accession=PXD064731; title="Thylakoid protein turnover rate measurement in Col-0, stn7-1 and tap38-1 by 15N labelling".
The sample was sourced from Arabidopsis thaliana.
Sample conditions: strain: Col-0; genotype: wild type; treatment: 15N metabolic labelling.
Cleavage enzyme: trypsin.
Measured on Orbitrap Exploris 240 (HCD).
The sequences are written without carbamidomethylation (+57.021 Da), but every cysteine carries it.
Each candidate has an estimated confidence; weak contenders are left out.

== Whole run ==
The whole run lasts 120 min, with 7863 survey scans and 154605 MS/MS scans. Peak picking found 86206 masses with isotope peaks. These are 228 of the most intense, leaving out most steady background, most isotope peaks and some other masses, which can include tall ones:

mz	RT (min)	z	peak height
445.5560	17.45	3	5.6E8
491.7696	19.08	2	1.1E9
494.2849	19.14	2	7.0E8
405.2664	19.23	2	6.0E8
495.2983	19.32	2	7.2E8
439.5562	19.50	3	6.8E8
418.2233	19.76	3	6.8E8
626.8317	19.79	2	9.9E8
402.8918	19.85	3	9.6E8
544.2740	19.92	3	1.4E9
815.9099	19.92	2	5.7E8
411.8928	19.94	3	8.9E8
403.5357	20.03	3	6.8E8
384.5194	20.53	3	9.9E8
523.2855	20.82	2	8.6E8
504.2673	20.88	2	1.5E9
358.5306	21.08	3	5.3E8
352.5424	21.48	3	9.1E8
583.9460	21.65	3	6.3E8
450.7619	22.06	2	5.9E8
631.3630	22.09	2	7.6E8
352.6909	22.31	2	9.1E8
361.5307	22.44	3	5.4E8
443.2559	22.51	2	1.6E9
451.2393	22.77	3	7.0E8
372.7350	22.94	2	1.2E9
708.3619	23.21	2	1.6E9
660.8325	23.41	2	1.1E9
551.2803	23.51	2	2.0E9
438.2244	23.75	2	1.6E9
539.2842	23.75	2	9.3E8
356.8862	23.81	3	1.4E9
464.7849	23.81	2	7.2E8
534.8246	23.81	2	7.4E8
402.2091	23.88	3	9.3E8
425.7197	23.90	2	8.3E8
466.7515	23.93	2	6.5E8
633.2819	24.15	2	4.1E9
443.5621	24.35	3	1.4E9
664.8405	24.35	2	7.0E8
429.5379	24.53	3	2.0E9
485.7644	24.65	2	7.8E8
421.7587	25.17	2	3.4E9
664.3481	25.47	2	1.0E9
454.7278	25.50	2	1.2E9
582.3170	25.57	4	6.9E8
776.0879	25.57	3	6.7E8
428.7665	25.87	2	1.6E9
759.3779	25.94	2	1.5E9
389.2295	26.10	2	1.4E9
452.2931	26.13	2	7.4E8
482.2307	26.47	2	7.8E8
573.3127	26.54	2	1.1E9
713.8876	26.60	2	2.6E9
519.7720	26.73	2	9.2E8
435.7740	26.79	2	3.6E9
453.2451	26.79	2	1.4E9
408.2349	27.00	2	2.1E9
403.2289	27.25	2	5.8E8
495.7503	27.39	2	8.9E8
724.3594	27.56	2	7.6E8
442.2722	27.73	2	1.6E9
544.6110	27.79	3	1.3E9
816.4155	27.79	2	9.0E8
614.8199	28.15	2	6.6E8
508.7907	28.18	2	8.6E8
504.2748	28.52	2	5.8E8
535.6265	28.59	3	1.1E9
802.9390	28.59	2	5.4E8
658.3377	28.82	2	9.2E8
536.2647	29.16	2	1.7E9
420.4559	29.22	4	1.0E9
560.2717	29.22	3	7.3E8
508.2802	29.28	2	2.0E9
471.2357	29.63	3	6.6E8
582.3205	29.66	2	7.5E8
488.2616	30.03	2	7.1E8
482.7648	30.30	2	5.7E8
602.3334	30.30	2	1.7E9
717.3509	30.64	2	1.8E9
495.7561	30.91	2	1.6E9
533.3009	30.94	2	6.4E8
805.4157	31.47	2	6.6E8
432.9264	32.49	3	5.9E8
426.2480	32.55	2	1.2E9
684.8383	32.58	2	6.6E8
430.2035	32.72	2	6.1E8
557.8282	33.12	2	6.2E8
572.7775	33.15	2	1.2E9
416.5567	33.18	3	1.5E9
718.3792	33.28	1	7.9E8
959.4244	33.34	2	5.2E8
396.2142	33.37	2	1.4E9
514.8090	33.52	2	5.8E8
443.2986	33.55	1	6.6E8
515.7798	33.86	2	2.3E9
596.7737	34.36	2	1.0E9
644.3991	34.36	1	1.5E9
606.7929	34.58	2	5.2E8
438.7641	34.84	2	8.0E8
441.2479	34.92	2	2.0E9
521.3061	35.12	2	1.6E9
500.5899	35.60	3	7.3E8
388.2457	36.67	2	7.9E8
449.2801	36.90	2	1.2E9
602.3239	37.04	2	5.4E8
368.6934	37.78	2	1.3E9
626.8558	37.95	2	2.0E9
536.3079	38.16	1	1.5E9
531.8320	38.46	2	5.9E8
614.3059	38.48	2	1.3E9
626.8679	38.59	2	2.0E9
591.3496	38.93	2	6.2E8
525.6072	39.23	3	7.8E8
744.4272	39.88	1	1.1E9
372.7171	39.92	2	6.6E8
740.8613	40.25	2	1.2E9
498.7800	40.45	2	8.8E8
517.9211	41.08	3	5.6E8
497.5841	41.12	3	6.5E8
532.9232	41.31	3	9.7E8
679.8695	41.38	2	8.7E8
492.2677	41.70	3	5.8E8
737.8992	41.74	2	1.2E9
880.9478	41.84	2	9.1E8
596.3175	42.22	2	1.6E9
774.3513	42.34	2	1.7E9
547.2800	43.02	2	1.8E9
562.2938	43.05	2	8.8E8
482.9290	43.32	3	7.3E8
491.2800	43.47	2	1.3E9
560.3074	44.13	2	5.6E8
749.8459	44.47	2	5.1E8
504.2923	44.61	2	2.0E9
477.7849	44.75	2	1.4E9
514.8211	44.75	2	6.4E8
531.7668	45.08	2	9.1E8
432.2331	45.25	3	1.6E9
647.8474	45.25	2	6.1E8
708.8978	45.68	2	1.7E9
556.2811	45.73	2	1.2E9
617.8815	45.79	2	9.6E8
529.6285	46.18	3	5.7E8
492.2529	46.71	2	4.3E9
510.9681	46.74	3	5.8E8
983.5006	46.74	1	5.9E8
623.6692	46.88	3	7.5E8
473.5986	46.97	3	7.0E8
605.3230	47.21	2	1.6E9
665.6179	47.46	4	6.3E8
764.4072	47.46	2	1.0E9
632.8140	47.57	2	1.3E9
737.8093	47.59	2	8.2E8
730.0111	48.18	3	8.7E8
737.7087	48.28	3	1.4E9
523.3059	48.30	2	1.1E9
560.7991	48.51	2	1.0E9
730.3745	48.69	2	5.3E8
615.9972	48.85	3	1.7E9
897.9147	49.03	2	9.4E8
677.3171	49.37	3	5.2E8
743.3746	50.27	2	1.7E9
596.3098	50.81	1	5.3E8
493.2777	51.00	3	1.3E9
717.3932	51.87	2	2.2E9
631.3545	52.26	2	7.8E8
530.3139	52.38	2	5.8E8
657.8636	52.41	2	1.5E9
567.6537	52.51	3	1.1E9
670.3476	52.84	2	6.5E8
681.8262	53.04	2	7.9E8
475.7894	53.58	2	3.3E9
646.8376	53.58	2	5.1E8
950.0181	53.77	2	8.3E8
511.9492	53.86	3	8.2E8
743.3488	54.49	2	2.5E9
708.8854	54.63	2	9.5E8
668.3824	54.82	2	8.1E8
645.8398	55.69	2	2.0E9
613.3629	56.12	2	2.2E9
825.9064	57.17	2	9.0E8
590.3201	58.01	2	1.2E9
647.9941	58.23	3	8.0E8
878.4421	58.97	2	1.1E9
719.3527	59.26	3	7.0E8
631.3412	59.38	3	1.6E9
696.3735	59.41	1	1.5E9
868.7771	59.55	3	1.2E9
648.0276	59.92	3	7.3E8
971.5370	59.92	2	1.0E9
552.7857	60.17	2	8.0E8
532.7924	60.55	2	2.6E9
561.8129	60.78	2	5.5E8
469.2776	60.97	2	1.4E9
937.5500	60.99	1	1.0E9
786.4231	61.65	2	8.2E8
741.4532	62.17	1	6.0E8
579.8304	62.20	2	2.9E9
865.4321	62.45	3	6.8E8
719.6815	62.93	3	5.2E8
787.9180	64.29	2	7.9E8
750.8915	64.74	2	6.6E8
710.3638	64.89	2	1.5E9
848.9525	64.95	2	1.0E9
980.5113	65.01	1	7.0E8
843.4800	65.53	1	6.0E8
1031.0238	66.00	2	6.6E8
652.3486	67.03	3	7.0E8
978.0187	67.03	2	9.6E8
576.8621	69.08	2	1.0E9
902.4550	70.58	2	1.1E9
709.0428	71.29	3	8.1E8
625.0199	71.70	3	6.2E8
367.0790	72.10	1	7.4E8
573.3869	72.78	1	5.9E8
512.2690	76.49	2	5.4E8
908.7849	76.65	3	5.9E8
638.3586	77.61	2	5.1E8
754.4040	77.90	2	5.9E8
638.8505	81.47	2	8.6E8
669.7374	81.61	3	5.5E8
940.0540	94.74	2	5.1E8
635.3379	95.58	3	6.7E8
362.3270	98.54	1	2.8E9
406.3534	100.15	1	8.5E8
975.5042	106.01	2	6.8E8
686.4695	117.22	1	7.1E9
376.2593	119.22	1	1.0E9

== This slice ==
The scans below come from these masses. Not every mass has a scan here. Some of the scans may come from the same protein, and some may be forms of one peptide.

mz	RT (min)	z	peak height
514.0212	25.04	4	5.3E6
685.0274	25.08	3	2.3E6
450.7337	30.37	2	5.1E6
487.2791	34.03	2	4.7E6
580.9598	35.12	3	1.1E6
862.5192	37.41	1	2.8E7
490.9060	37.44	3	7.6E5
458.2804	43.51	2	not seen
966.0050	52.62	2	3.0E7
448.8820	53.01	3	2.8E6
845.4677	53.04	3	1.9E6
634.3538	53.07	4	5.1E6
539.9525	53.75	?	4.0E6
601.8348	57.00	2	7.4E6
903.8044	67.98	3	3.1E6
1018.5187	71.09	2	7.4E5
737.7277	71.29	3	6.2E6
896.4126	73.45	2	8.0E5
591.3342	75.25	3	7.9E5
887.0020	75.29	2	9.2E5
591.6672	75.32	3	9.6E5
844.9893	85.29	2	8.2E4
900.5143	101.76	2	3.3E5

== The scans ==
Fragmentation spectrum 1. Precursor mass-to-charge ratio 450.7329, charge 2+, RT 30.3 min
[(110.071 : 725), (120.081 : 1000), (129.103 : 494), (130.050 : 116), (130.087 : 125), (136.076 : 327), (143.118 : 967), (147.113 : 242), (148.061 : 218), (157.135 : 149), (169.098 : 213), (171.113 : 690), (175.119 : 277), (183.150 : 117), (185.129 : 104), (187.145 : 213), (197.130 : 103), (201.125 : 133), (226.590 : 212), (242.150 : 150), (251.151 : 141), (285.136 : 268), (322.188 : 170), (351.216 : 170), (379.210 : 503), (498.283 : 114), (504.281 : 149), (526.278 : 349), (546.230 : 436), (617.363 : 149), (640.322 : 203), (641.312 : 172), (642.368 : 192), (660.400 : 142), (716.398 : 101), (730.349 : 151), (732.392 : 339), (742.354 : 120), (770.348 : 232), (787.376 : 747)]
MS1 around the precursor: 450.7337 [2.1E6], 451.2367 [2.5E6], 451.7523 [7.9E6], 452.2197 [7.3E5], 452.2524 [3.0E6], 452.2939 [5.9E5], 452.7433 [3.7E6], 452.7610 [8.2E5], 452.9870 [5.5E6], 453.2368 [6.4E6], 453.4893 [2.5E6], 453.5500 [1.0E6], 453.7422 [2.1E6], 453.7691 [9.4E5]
Suggested sequence: LGAIHFNE
ID confidence: very strong, 99%
Alternatives: nothing close
From: Transmembrane protein (AXX17_At3g50660, A0A178VDT3)
Assigned peaks: 120.081: imm F, 143.118: a(2), 787.376: y(7), 110.071: imm H, 171.113: b(2), 379.210: int GAIH, 546.230: y(4), 285.136: int HF, 770.348: y(7)-NH3, 148.061: y(1), 641.312: y(5)-H2O, 322.188: int AIH, 730.349: y(6), 242.150: b(3), 157.135: int AI-CO, 251.151: int IH, 130.050: y(1)-H2O, 185.129: int AI

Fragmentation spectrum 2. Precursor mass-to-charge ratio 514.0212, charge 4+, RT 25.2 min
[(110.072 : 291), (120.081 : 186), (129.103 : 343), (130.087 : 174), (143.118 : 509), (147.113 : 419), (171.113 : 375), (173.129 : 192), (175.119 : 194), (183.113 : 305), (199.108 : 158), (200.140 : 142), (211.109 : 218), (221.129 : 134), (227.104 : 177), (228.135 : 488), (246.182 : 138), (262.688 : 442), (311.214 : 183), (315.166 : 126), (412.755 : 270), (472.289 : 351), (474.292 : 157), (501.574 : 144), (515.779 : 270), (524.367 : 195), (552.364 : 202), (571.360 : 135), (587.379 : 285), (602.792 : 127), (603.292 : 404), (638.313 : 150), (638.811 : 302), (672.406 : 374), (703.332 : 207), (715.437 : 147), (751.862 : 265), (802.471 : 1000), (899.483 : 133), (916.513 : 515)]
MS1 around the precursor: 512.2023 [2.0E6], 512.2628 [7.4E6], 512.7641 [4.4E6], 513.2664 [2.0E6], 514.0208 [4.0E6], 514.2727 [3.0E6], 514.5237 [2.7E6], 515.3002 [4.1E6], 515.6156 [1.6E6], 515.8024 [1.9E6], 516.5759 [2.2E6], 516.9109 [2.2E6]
Suggested sequence: RKPGLPEAPTNMLDDSRR
ID confidence: weak, 60%
Alternatives: nothing close
From: Transmembrane protein (AXX17_At3g50660, A0A178VDT3), if the peptide is right
Assigned peaks: 515.779: b(10)-NH3++, 552.364: b(5), 524.367: a(5), 175.119: y(1), 638.313: y(11)++, 602.792: y(10)++

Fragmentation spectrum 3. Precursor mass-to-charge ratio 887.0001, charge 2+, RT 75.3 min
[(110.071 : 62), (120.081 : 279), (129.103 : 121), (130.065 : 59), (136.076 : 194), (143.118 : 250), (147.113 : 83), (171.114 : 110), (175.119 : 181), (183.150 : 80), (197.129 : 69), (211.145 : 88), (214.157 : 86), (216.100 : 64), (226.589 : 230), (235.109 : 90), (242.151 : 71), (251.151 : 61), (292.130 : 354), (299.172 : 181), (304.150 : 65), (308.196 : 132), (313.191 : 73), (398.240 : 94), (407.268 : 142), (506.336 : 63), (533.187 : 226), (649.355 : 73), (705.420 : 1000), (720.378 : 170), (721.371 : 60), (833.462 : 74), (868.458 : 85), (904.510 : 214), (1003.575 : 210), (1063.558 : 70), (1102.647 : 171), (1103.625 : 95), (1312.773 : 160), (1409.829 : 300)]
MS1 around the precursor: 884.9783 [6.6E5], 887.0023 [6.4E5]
Suggested sequence: AYGAPPIVVALAAQGAFR picked at isotope +1
ID confidence: very strong, 99%
Alternatives: nothing close
From: Protein DETOXIFICATION 44, chloroplastic (DTX44, Q84K71)
Assigned peaks: 705.420: y(14)++, 292.130: b(3), 1409.829: y(14), 120.081: imm F, 143.118: int VA-CO, 904.510: y(9), 1003.575: y(10), 136.076: imm Y, 175.119: y(1), 1102.647: y(11), 720.378: y(7), 1312.773: y(13), 407.268: int PPIV, 308.196: int PPI, 171.114: int VA, 235.109: b(2), 211.145: int PI, 183.150: int PI-CO, 833.462: y(8), 506.336: int PPIVV

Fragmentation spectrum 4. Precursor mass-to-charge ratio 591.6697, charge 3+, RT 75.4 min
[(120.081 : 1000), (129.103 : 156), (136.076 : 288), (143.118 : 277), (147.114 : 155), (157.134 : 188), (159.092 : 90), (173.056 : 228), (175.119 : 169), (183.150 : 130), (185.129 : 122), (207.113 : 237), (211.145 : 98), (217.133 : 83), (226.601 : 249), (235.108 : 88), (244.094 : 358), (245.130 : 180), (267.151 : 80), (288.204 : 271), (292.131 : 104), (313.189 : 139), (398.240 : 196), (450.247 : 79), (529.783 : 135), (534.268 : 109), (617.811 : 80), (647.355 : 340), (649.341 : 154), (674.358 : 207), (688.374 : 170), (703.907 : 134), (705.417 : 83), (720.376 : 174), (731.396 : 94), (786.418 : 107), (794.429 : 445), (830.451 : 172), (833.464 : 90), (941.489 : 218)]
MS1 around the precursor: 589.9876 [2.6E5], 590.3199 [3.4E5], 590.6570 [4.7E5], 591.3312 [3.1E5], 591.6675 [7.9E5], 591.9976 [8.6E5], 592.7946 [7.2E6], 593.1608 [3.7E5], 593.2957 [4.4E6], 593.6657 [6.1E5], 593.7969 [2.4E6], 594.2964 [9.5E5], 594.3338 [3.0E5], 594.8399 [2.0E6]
Suggested sequence: AYGAPPIVVALAAQGAFR picked at isotope +1
ID confidence: strong, 90%
Alternatives: nothing close
From: Protein DETOXIFICATION 44, chloroplastic (DTX44, Q84K71)
Assigned peaks: 120.081: imm F, 136.076: imm Y, 207.113: a(2), 720.376: y(7), 175.119: y(1), 649.341: y(6), 292.131: b(3), 833.464: y(8), 235.108: b(2), 705.417: y(14)++, 450.247: y(4)

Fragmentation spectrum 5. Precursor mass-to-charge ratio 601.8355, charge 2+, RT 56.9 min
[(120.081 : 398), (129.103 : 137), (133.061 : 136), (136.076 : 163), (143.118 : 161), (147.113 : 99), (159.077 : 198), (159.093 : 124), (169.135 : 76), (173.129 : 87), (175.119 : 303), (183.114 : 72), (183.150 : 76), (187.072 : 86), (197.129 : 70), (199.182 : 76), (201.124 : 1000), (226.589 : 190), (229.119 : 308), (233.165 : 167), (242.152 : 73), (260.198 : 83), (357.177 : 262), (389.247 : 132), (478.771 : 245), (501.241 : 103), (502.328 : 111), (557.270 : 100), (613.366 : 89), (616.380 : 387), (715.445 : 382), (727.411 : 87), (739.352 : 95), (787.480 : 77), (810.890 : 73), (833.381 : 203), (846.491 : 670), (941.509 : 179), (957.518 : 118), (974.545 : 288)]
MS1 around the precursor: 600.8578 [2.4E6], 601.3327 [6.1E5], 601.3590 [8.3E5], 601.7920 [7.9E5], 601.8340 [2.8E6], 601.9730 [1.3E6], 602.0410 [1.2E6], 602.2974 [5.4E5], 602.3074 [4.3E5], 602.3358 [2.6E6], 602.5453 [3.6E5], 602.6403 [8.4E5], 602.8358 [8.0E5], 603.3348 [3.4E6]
Suggested sequence: DLQMVNLTLR
ID confidence: very strong, 99%
Alternatives: nothing close
From: Prohibitin-3, mitochondrial (PHB3, O04331) (or a close relative)
Assigned peaks: 201.124: a(2), 846.491: y(7), 616.380: y(5), 715.445: y(6), 229.119: b(2), 175.119: y(1), 974.545: y(8), 357.177: b(3), 478.771: y(8)-H2O++, 389.247: y(3), 957.518: y(8)-NH3, 242.152: int LQ

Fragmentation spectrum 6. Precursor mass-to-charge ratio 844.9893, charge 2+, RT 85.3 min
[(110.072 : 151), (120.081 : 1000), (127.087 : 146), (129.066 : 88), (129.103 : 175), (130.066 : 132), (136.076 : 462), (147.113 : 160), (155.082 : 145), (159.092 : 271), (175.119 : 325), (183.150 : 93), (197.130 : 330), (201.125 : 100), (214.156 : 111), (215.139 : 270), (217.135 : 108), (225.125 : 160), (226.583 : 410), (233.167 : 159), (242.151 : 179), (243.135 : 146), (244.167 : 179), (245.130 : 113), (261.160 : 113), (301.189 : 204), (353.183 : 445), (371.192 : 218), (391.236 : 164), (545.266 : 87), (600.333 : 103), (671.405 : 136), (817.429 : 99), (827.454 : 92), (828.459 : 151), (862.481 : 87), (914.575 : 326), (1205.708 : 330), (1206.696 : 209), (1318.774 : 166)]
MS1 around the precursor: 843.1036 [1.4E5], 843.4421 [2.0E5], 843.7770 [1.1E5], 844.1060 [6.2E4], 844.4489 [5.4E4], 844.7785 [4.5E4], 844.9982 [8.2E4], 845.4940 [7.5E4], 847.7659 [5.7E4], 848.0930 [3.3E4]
Suggested sequence: ELQLGSFPTILVFPK
ID confidence: very strong, 99%
Alternatives: nothing close
From: 5'-adenylylsulfate reductase 1, chloroplastic (APR1, P92979) (or a close relative)
Assigned peaks: 120.081: imm F, 353.183: b(3)-H2O, 1205.708: y(11), 914.575: y(8), 215.139: a(2), 371.192: b(3), 242.151: int LQ, 244.167: y(2), 129.103: y(1)-H2O, 1318.774: y(12), 391.236: y(3), 225.125: b(2)-H2O, 147.113: y(1), 243.135: b(2), 245.130: int FP, 214.156: int LQ-CO, 217.135: int FP-CO

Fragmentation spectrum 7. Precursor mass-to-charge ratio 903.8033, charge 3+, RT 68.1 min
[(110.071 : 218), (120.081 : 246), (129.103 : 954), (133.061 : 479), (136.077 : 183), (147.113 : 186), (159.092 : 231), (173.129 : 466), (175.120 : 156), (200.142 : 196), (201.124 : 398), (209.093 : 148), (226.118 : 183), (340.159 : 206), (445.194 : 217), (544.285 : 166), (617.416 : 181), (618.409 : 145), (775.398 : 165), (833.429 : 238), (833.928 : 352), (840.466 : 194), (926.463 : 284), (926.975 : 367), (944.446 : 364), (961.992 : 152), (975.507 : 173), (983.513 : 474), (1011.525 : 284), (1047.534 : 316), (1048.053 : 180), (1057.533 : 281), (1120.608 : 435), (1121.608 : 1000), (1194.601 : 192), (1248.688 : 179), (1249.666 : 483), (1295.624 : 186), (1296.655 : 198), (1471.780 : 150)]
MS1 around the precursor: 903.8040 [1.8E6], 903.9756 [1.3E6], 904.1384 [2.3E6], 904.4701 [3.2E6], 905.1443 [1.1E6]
Suggested sequence: AKDFNIVLDDVAITHLSYGVEFSR
ID confidence: strong, 90%
Alternatives: nothing close
From: Prohibitin-3, mitochondrial (PHB3, O04331)
Assigned peaks: 944.446: y(8), 1057.533: y(9), 120.081: imm F, 110.071: imm H, 200.142: b(2), 1194.601: y(10), 1295.624: y(11), 136.077: imm Y, 175.120: y(1)

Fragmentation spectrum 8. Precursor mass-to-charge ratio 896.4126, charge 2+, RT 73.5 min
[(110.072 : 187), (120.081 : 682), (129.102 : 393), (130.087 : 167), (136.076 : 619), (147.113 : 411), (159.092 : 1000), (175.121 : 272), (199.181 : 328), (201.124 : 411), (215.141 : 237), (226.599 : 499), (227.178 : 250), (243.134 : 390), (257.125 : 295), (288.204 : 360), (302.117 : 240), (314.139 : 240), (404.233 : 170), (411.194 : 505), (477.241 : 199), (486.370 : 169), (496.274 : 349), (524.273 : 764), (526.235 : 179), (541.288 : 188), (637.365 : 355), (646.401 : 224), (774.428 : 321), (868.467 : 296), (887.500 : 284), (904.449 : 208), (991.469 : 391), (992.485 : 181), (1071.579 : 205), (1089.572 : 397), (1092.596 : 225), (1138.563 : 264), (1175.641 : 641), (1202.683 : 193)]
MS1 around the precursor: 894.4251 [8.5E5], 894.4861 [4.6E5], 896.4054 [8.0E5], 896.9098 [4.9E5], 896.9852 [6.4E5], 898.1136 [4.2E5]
Suggested sequence: [-17.0265]-QLWDQFSAYEHWAK
ID confidence: strong, 90%
Alternatives: nothing close
From: L-galactono-1,4-lactone dehydrogenase, mitochondrial (GLDH, Q9SU56)
Assigned peaks: 159.092: imm W, 524.273: y(4)-NH3, 120.081: imm F, 136.076: imm Y, 201.124: y(2)-NH3, 147.113: y(1), 129.102: y(1)-H2O, 991.469: y(8), 904.449: y(7), 541.288: y(4), 110.072: imm H, 526.235: b(4), 404.233: y(3), 130.087: y(1)-NH3

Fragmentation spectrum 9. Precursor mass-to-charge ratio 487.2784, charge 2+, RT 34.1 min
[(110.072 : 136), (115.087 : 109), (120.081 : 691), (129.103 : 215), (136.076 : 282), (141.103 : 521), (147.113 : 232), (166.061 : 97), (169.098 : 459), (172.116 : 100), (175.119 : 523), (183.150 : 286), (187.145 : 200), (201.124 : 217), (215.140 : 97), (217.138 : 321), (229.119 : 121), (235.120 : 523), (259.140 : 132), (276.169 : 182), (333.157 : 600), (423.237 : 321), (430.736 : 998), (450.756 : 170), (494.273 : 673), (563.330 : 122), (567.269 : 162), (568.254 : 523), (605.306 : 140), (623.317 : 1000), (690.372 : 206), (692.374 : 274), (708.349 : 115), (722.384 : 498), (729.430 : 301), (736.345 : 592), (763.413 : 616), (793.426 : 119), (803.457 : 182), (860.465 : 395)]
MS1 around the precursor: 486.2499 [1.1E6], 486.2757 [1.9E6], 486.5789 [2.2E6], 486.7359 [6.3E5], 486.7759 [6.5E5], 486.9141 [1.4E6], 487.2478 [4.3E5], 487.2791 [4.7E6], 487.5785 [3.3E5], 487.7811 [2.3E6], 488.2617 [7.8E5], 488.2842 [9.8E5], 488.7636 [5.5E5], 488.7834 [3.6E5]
Suggested sequence: IPAEQFLR
ID confidence: very strong, 99%
Alternatives: nothing close
From: Protein DETOXIFICATION 44, chloroplastic (DTX44, Q84K71)
Assigned peaks: 430.736: y(7)++, 120.081: imm F, 763.413: y(6), 175.119: y(1), 860.465: y(7), 183.150: a(2), 692.374: y(5), 563.330: y(4)

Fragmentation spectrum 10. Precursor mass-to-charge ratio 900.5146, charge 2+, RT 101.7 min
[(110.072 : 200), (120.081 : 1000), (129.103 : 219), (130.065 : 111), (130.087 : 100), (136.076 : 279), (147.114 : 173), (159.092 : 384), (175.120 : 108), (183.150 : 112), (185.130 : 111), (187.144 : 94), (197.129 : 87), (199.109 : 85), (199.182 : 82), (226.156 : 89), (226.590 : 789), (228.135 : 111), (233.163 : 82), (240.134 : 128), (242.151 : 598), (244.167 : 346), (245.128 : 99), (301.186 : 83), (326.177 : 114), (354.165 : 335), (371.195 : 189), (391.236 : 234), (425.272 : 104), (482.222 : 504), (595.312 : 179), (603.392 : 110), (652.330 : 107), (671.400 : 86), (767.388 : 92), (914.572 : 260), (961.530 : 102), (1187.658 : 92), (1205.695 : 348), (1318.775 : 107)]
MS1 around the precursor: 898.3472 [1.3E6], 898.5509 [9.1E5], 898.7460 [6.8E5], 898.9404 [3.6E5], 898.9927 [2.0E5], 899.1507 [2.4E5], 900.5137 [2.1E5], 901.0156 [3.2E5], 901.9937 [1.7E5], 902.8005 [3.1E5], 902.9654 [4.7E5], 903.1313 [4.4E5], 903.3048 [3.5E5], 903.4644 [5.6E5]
Against scan 6, this peptide measures about 111.05 Da heavier. Recurring here: that scan's y(1), y(2), y(3), y(8), y(11) and y(12).
Suggested sequence: [-17.0265]-QELQLGSFPTILVFPK
ID confidence: strong, 90%
Alternatives: nothing close
From: 5'-adenylylsulfate reductase 1, chloroplastic (APR1, P92979)
Assigned peaks: 120.081: imm F, 242.151: int LQ, 482.222: b(4), 1205.695: y(11), 244.167: y(2), 354.165: b(3), 914.572: y(8), 391.236: y(3), 129.103: y(1)-H2O, 371.195: int ELQ, 595.312: b(5), 147.114: y(1), 326.177: a(3), 603.392: y(5), 1318.775: y(12), 652.330: b(6), 130.087: y(1)-NH3, 245.128: int FP, 226.156: y(2)-H2O, 199.109: int PT

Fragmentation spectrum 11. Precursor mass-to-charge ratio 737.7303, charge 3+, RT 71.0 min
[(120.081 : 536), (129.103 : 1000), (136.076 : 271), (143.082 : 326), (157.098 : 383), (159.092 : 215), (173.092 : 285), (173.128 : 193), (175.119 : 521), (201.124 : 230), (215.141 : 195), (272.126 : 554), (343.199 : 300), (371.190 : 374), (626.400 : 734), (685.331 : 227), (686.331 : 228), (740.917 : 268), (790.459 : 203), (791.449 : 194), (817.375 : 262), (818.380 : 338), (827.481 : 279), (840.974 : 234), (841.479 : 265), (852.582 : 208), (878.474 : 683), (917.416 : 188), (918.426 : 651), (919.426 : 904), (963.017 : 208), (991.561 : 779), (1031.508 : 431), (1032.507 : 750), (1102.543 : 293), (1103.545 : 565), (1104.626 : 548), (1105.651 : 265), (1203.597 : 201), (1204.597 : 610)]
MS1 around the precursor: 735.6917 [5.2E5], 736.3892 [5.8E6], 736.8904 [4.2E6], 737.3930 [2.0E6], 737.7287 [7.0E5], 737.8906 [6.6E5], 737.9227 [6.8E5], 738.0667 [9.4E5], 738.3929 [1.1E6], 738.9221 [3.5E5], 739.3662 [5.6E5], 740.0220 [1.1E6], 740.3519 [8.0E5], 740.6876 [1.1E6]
Suggested sequence: GVMDQTVGEGTHFLIPILQR
ID confidence: strong, 90%
Alternatives: nothing close
From: Prohibitin-3, mitochondrial (PHB3, O04331)
Assigned peaks: 129.103: a(2), 626.400: y(5), 120.081: imm F, 175.119: y(1), 157.098: b(2), 740.917: y(13)++, 841.479: y(15)++ M+1, 840.974: y(15)++, 852.582: y(7), 790.459: y(14)++, 917.416: b(9)

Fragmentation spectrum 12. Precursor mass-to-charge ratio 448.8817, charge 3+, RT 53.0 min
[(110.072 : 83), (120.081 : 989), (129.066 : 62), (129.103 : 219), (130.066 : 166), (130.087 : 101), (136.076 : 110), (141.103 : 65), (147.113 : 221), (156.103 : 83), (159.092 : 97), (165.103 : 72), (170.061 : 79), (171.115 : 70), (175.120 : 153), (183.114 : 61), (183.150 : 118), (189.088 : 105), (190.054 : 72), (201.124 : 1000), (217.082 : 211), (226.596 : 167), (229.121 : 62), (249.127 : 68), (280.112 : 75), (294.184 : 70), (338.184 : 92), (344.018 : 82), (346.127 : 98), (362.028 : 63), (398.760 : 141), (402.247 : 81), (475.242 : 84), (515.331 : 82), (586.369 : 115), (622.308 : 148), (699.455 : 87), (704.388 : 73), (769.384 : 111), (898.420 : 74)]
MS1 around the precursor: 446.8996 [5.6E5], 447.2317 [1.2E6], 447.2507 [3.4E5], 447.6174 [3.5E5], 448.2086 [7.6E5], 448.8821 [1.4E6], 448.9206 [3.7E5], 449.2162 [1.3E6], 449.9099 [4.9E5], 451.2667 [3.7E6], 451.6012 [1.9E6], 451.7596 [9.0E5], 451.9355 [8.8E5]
Suggested sequence: DITDEFFHYR picked at isotope +2
ID confidence: very strong, 99%
Alternatives: nothing close
From: L-galactono-1,4-lactone dehydrogenase, mitochondrial (GLDH, Q9SU56)
Assigned peaks: 201.124: a(2), 120.081: imm F, 217.082: int TD, 175.120: y(1), 622.308: y(4), 769.384: y(5), 136.076: imm Y, 189.088: int TD-CO, 346.127: int TDE, 338.184: y(2), 475.242: y(3), 110.072: imm H, 898.420: y(6), 229.121: b(2)

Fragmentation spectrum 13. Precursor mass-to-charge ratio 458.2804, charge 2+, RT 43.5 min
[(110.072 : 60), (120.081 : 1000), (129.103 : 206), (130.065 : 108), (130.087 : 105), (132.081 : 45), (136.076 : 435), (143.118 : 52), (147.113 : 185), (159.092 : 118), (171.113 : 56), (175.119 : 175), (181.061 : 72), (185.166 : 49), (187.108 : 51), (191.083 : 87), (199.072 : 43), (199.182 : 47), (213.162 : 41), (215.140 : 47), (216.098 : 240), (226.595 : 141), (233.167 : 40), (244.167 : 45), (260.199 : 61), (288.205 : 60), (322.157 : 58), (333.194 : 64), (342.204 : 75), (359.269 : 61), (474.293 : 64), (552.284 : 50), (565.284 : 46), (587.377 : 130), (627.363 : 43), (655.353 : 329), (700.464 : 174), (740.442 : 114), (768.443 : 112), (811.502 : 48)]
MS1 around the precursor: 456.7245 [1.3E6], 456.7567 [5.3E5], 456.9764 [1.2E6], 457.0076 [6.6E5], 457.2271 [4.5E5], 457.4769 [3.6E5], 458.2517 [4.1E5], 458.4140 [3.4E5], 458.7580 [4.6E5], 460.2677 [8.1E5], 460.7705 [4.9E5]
Suggested sequence: SQLLDVLK
ID confidence: very strong, 99%
Alternatives: nothing close
From: Transmembrane protein (AXX17_At3g50660, A0A178VDT3)
Assigned peaks: 216.098: b(2), 129.103: y(1)-H2O, 147.113: y(1), 700.464: y(6), 587.377: y(5), 130.087: y(1)-NH3, 342.204: int LLD, 474.293: y(4), 359.269: y(3), 260.199: y(2), 811.502: y(7)-NH3, 199.072: b(2)-NH3

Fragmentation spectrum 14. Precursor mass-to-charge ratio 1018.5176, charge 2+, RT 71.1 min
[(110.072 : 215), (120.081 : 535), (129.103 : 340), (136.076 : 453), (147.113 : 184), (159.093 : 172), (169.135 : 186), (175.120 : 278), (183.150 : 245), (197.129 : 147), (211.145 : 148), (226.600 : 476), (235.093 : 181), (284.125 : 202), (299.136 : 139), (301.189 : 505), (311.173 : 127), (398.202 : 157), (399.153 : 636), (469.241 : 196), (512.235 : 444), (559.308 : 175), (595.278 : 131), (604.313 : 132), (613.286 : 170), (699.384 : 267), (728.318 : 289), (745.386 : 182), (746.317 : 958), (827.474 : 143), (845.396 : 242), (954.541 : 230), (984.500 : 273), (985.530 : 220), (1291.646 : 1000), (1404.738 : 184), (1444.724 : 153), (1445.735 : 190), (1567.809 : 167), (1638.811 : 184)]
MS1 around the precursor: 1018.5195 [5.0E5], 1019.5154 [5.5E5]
Suggested sequence: SPNVAYLPGGQSMLFALN[+0.9840]R
ID confidence: weak, 45%
Alternatives: SPNVAYLPGGQ[+0.9840]SMLFALNR (very weak, 30%)
Positional isomers that this scan does not fully resolve.
From: Prohibitin-3, mitochondrial (PHB3, O04331), if the peptide is right
Assigned peaks for the first candidate: 1291.646: y(12), 120.081: imm F, 136.076: imm Y, 175.120: y(1), 469.241: b(5), 1638.811: y(15), 1404.738: y(13), 745.386: b(7), 1567.809: y(14), 398.202: b(4), 299.136: b(3), 604.313: y(5)-NH3, 311.173: int PNV

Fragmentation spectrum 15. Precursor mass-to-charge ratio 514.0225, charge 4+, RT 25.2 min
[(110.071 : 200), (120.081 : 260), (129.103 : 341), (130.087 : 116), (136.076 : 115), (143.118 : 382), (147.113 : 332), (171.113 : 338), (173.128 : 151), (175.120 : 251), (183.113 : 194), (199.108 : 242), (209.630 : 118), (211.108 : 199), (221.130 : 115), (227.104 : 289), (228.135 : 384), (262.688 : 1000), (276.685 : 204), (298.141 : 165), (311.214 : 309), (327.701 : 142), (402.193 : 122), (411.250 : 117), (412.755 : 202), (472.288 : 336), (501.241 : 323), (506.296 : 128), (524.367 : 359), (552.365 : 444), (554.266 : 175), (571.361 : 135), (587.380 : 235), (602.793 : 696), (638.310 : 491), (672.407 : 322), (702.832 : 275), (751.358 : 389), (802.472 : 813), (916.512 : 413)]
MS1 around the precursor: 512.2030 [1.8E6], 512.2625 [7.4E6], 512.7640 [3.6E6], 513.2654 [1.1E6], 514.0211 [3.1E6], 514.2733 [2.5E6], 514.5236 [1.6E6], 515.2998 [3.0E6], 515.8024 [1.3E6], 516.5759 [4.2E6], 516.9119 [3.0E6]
Suggested sequence: RKPGLPEAPTNMLDDSRR
ID confidence: strong, 90%
Alternatives: nothing close
From: Transmembrane protein (AXX17_At3g50660, A0A178VDT3)
Assigned peaks: 602.793: y(10)++, 638.310: y(11)++, 552.365: b(5), 751.358: y(13)++, 524.367: a(5), 501.241: y(13)+++, 702.832: y(12)++, 175.120: y(1), 276.685: b(5)++, 554.266: y(9)++, 298.141: int PEA, 402.193: y(10)+++, 209.630: y(3)++

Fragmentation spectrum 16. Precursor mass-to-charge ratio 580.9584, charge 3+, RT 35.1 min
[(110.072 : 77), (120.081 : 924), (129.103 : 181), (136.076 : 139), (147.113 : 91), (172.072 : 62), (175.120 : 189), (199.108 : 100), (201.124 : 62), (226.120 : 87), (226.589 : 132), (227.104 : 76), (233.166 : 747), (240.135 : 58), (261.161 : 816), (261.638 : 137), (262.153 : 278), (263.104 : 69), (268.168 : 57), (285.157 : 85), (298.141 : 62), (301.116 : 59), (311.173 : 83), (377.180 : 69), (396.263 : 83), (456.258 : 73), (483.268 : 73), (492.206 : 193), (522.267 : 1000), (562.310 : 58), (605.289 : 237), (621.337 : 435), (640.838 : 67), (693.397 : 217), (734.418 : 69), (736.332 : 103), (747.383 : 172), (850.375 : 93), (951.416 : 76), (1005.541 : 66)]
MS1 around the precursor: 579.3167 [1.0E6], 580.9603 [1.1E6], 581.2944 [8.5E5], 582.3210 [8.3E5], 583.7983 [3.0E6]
Suggested sequence: KPGLPEAPTNMLDDSR
ID confidence: very strong, 99%
Alternatives: nothing close
From: Transmembrane protein (AXX17_At3g50660, A0A178VDT3)
Assigned peaks: 262.153: y(2), 605.289: y(5), 693.397: b(7), 492.206: y(4), 175.120: y(1), 736.332: y(6), 850.375: y(7), 396.263: b(4), 951.416: y(8), 377.180: y(3), 1005.541: b(10), 298.141: int PEA, 268.168: int PGL

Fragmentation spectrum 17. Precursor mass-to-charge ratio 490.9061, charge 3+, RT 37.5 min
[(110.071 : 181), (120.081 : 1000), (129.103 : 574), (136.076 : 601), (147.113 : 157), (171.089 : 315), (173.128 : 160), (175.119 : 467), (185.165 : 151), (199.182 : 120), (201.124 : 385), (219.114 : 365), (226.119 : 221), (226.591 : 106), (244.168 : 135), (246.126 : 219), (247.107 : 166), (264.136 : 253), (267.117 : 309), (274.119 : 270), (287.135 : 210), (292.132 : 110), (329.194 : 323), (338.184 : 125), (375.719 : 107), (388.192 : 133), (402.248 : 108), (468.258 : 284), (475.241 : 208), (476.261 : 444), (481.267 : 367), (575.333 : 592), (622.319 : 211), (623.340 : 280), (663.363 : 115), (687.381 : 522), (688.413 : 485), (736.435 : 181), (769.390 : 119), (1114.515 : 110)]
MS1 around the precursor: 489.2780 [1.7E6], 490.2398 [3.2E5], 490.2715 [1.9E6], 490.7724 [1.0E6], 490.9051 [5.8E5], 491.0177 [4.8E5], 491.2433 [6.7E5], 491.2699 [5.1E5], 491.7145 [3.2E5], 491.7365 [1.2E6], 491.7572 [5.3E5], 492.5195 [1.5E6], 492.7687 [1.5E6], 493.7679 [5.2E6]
Suggested sequence: KDITDEFFHYR
ID confidence: very strong, 99%
Alternatives: nothing close
From: L-galactono-1,4-lactone dehydrogenase, mitochondrial (GLDH, Q9SU56)
Assigned peaks: 120.081: imm F, 136.076: imm Y, 175.119: y(1), 226.119: b(2)-H2O, 622.319: y(4), 475.241: y(3), 110.071: imm H, 338.184: y(2), 769.390: y(5), 1114.515: y(8)

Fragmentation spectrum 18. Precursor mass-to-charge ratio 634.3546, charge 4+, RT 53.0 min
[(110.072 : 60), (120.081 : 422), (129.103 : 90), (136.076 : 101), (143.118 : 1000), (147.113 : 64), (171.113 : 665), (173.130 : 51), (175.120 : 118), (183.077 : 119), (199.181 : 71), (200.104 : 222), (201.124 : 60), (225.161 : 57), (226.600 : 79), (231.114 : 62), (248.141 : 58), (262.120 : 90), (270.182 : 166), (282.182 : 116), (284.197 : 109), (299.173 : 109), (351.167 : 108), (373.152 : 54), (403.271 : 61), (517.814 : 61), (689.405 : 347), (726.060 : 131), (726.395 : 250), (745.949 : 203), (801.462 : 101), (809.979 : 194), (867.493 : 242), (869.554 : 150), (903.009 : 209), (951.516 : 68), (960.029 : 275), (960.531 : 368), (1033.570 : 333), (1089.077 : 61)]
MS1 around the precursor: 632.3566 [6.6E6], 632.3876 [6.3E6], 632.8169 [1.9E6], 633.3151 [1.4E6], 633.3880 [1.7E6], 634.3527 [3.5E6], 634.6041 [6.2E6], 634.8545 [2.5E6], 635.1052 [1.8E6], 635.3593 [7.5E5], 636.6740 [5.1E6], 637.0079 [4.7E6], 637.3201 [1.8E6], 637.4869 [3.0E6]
Suggested sequence: AVVAQFNADQLLTERPHVSALVR
ID confidence: very strong, 99%
Alternatives: nothing close
From: Prohibitin-3, mitochondrial (PHB3, O04331)
Assigned peaks: 143.118: a(2), 171.113: b(2), 120.081: imm F, 960.531: y(17)++ M+1, 689.405: y(12)++, 1033.570: y(18)++, 960.029: y(17)++, 867.493: y(15)++, 200.104: int AQ, 903.009: y(16)++, 745.949: y(13)++, 809.979: y(14)++, 270.182: b(3), 175.120: y(1), 284.197: int ALV, 299.173: int VAQ, 801.462: y(14)-NH3++, 262.120: int FN, 951.516: y(17)-NH3++, 517.814: y(9)++, 1089.077: y(19)-NH3++, 110.072: imm H

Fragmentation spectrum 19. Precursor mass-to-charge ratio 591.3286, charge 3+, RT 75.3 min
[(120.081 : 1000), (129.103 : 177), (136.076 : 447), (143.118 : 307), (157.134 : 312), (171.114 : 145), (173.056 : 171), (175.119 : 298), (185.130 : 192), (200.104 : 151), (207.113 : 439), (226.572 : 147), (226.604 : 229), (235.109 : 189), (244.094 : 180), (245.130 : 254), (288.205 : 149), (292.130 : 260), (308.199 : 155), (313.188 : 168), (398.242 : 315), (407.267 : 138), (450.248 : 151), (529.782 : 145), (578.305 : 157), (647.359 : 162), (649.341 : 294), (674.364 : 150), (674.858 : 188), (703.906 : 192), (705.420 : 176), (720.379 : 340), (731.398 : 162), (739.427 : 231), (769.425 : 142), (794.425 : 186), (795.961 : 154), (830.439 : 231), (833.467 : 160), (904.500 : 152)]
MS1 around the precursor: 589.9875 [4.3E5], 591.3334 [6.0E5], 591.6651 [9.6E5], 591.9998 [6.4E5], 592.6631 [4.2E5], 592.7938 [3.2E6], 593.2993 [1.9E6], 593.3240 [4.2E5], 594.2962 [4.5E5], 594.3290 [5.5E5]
Suggested sequence: AYGAPPIVVALAAQGAFR
ID confidence: strong, 90%
Alternatives: nothing close
From: Protein DETOXIFICATION 44, chloroplastic (DTX44, Q84K71)
Assigned peaks: 120.081: imm F, 136.076: imm Y, 207.113: a(2), 720.379: y(7), 157.134: int AL-CO, 143.118: int VA-CO, 175.119: y(1), 649.341: y(6), 292.130: b(3), 185.130: int AL, 235.109: b(2), 705.420: y(14)++, 833.467: y(8), 578.305: y(5), 308.199: int PPI, 904.500: y(9), 450.248: y(4), 200.104: int AQ, 171.114: int VA, 769.425: b(8), 407.267: int PPIV

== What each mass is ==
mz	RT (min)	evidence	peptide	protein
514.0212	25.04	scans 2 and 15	RKPGLPEAPTNMLDDSRR	Transmembrane protein (A0A178VDT3)
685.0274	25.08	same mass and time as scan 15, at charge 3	RKPGLPEAPTNMLDDSRR	Transmembrane protein (A0A178VDT3)
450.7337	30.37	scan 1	LGAIHFNE	Transmembrane protein (A0A178VDT3)
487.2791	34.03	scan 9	IPAEQFLR	DTX44
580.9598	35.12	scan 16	KPGLPEAPTNMLDDSR	Transmembrane protein (A0A178VDT3)
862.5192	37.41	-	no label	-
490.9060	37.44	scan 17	KDITDEFFHYR	GLDH
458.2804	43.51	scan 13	SQLLDVLK	Transmembrane protein (A0A178VDT3)
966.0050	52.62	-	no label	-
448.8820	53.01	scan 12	DITDEFFHYR picked at isotope +2	GLDH
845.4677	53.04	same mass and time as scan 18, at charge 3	AVVAQFNADQLLTERPHVSALVR	PHB3
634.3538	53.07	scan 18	AVVAQFNADQLLTERPHVSALVR	PHB3
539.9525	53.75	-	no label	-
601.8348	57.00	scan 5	DLQMVNLTLR	PHB3 (or a close relative)
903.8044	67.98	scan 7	AKDFNIVLDDVAITHLSYGVEFSR	PHB3
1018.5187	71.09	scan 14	SPNVAYLPGGQSMLFALN[+0.9840]R (only a guess)	PHB3, if the peptide is right
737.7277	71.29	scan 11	GVMDQTVGEGTHFLIPILQR	PHB3
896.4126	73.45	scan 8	[-17.0265]-QLWDQFSAYEHWAK	GLDH
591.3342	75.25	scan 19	AYGAPPIVVALAAQGAFR	DTX44
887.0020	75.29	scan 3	AYGAPPIVVALAAQGAFR picked at isotope +1	DTX44
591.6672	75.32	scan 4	AYGAPPIVVALAAQGAFR picked at isotope +1	DTX44
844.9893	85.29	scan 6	ELQLGSFPTILVFPK	APR1 (or a close relative)
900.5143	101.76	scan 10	[-17.0265]-QELQLGSFPTILVFPK	APR1

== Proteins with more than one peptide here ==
- Scans 1, 13, 15 and 16: 4 peptides of Transmembrane protein (AXX17_At3g50660, A0A178VDT3). These scans cover residues 121-128, 136-153 and 194-201 of its 201 residues. Scan 2 may belong here too.
- Scans 3, 4, 9 and 19: 2 peptides of Protein DETOXIFICATION 44, chloroplastic (DTX44, Q84K71). These scans cover residues 206-213 and 216-233 of its 521 residues.
- Scans 5, 7, 11 and 18: 4 peptides of Prohibitin-3, mitochondrial (PHB3, O04331). These scans cover residues 49-68, 89-98, 134-156 and 163-186 of its 277 residues. 1 of the peptides could also come from a close relative. Scan 14 may belong here too.
- Scans 6 and 10: 2 peptides of 5'-adenylylsulfate reductase 1, chloroplastic (APR1, P92979). These scans cover residues 424-439 of its 465 residues. 1 of the peptides could also come from a close relative.
- Scans 8, 12 and 17: 3 peptides of L-galactono-1,4-lactone dehydrogenase, mitochondrial (GLDH, Q9SU56). These scans cover residues 527-537 and 543-556 of its 610 residues.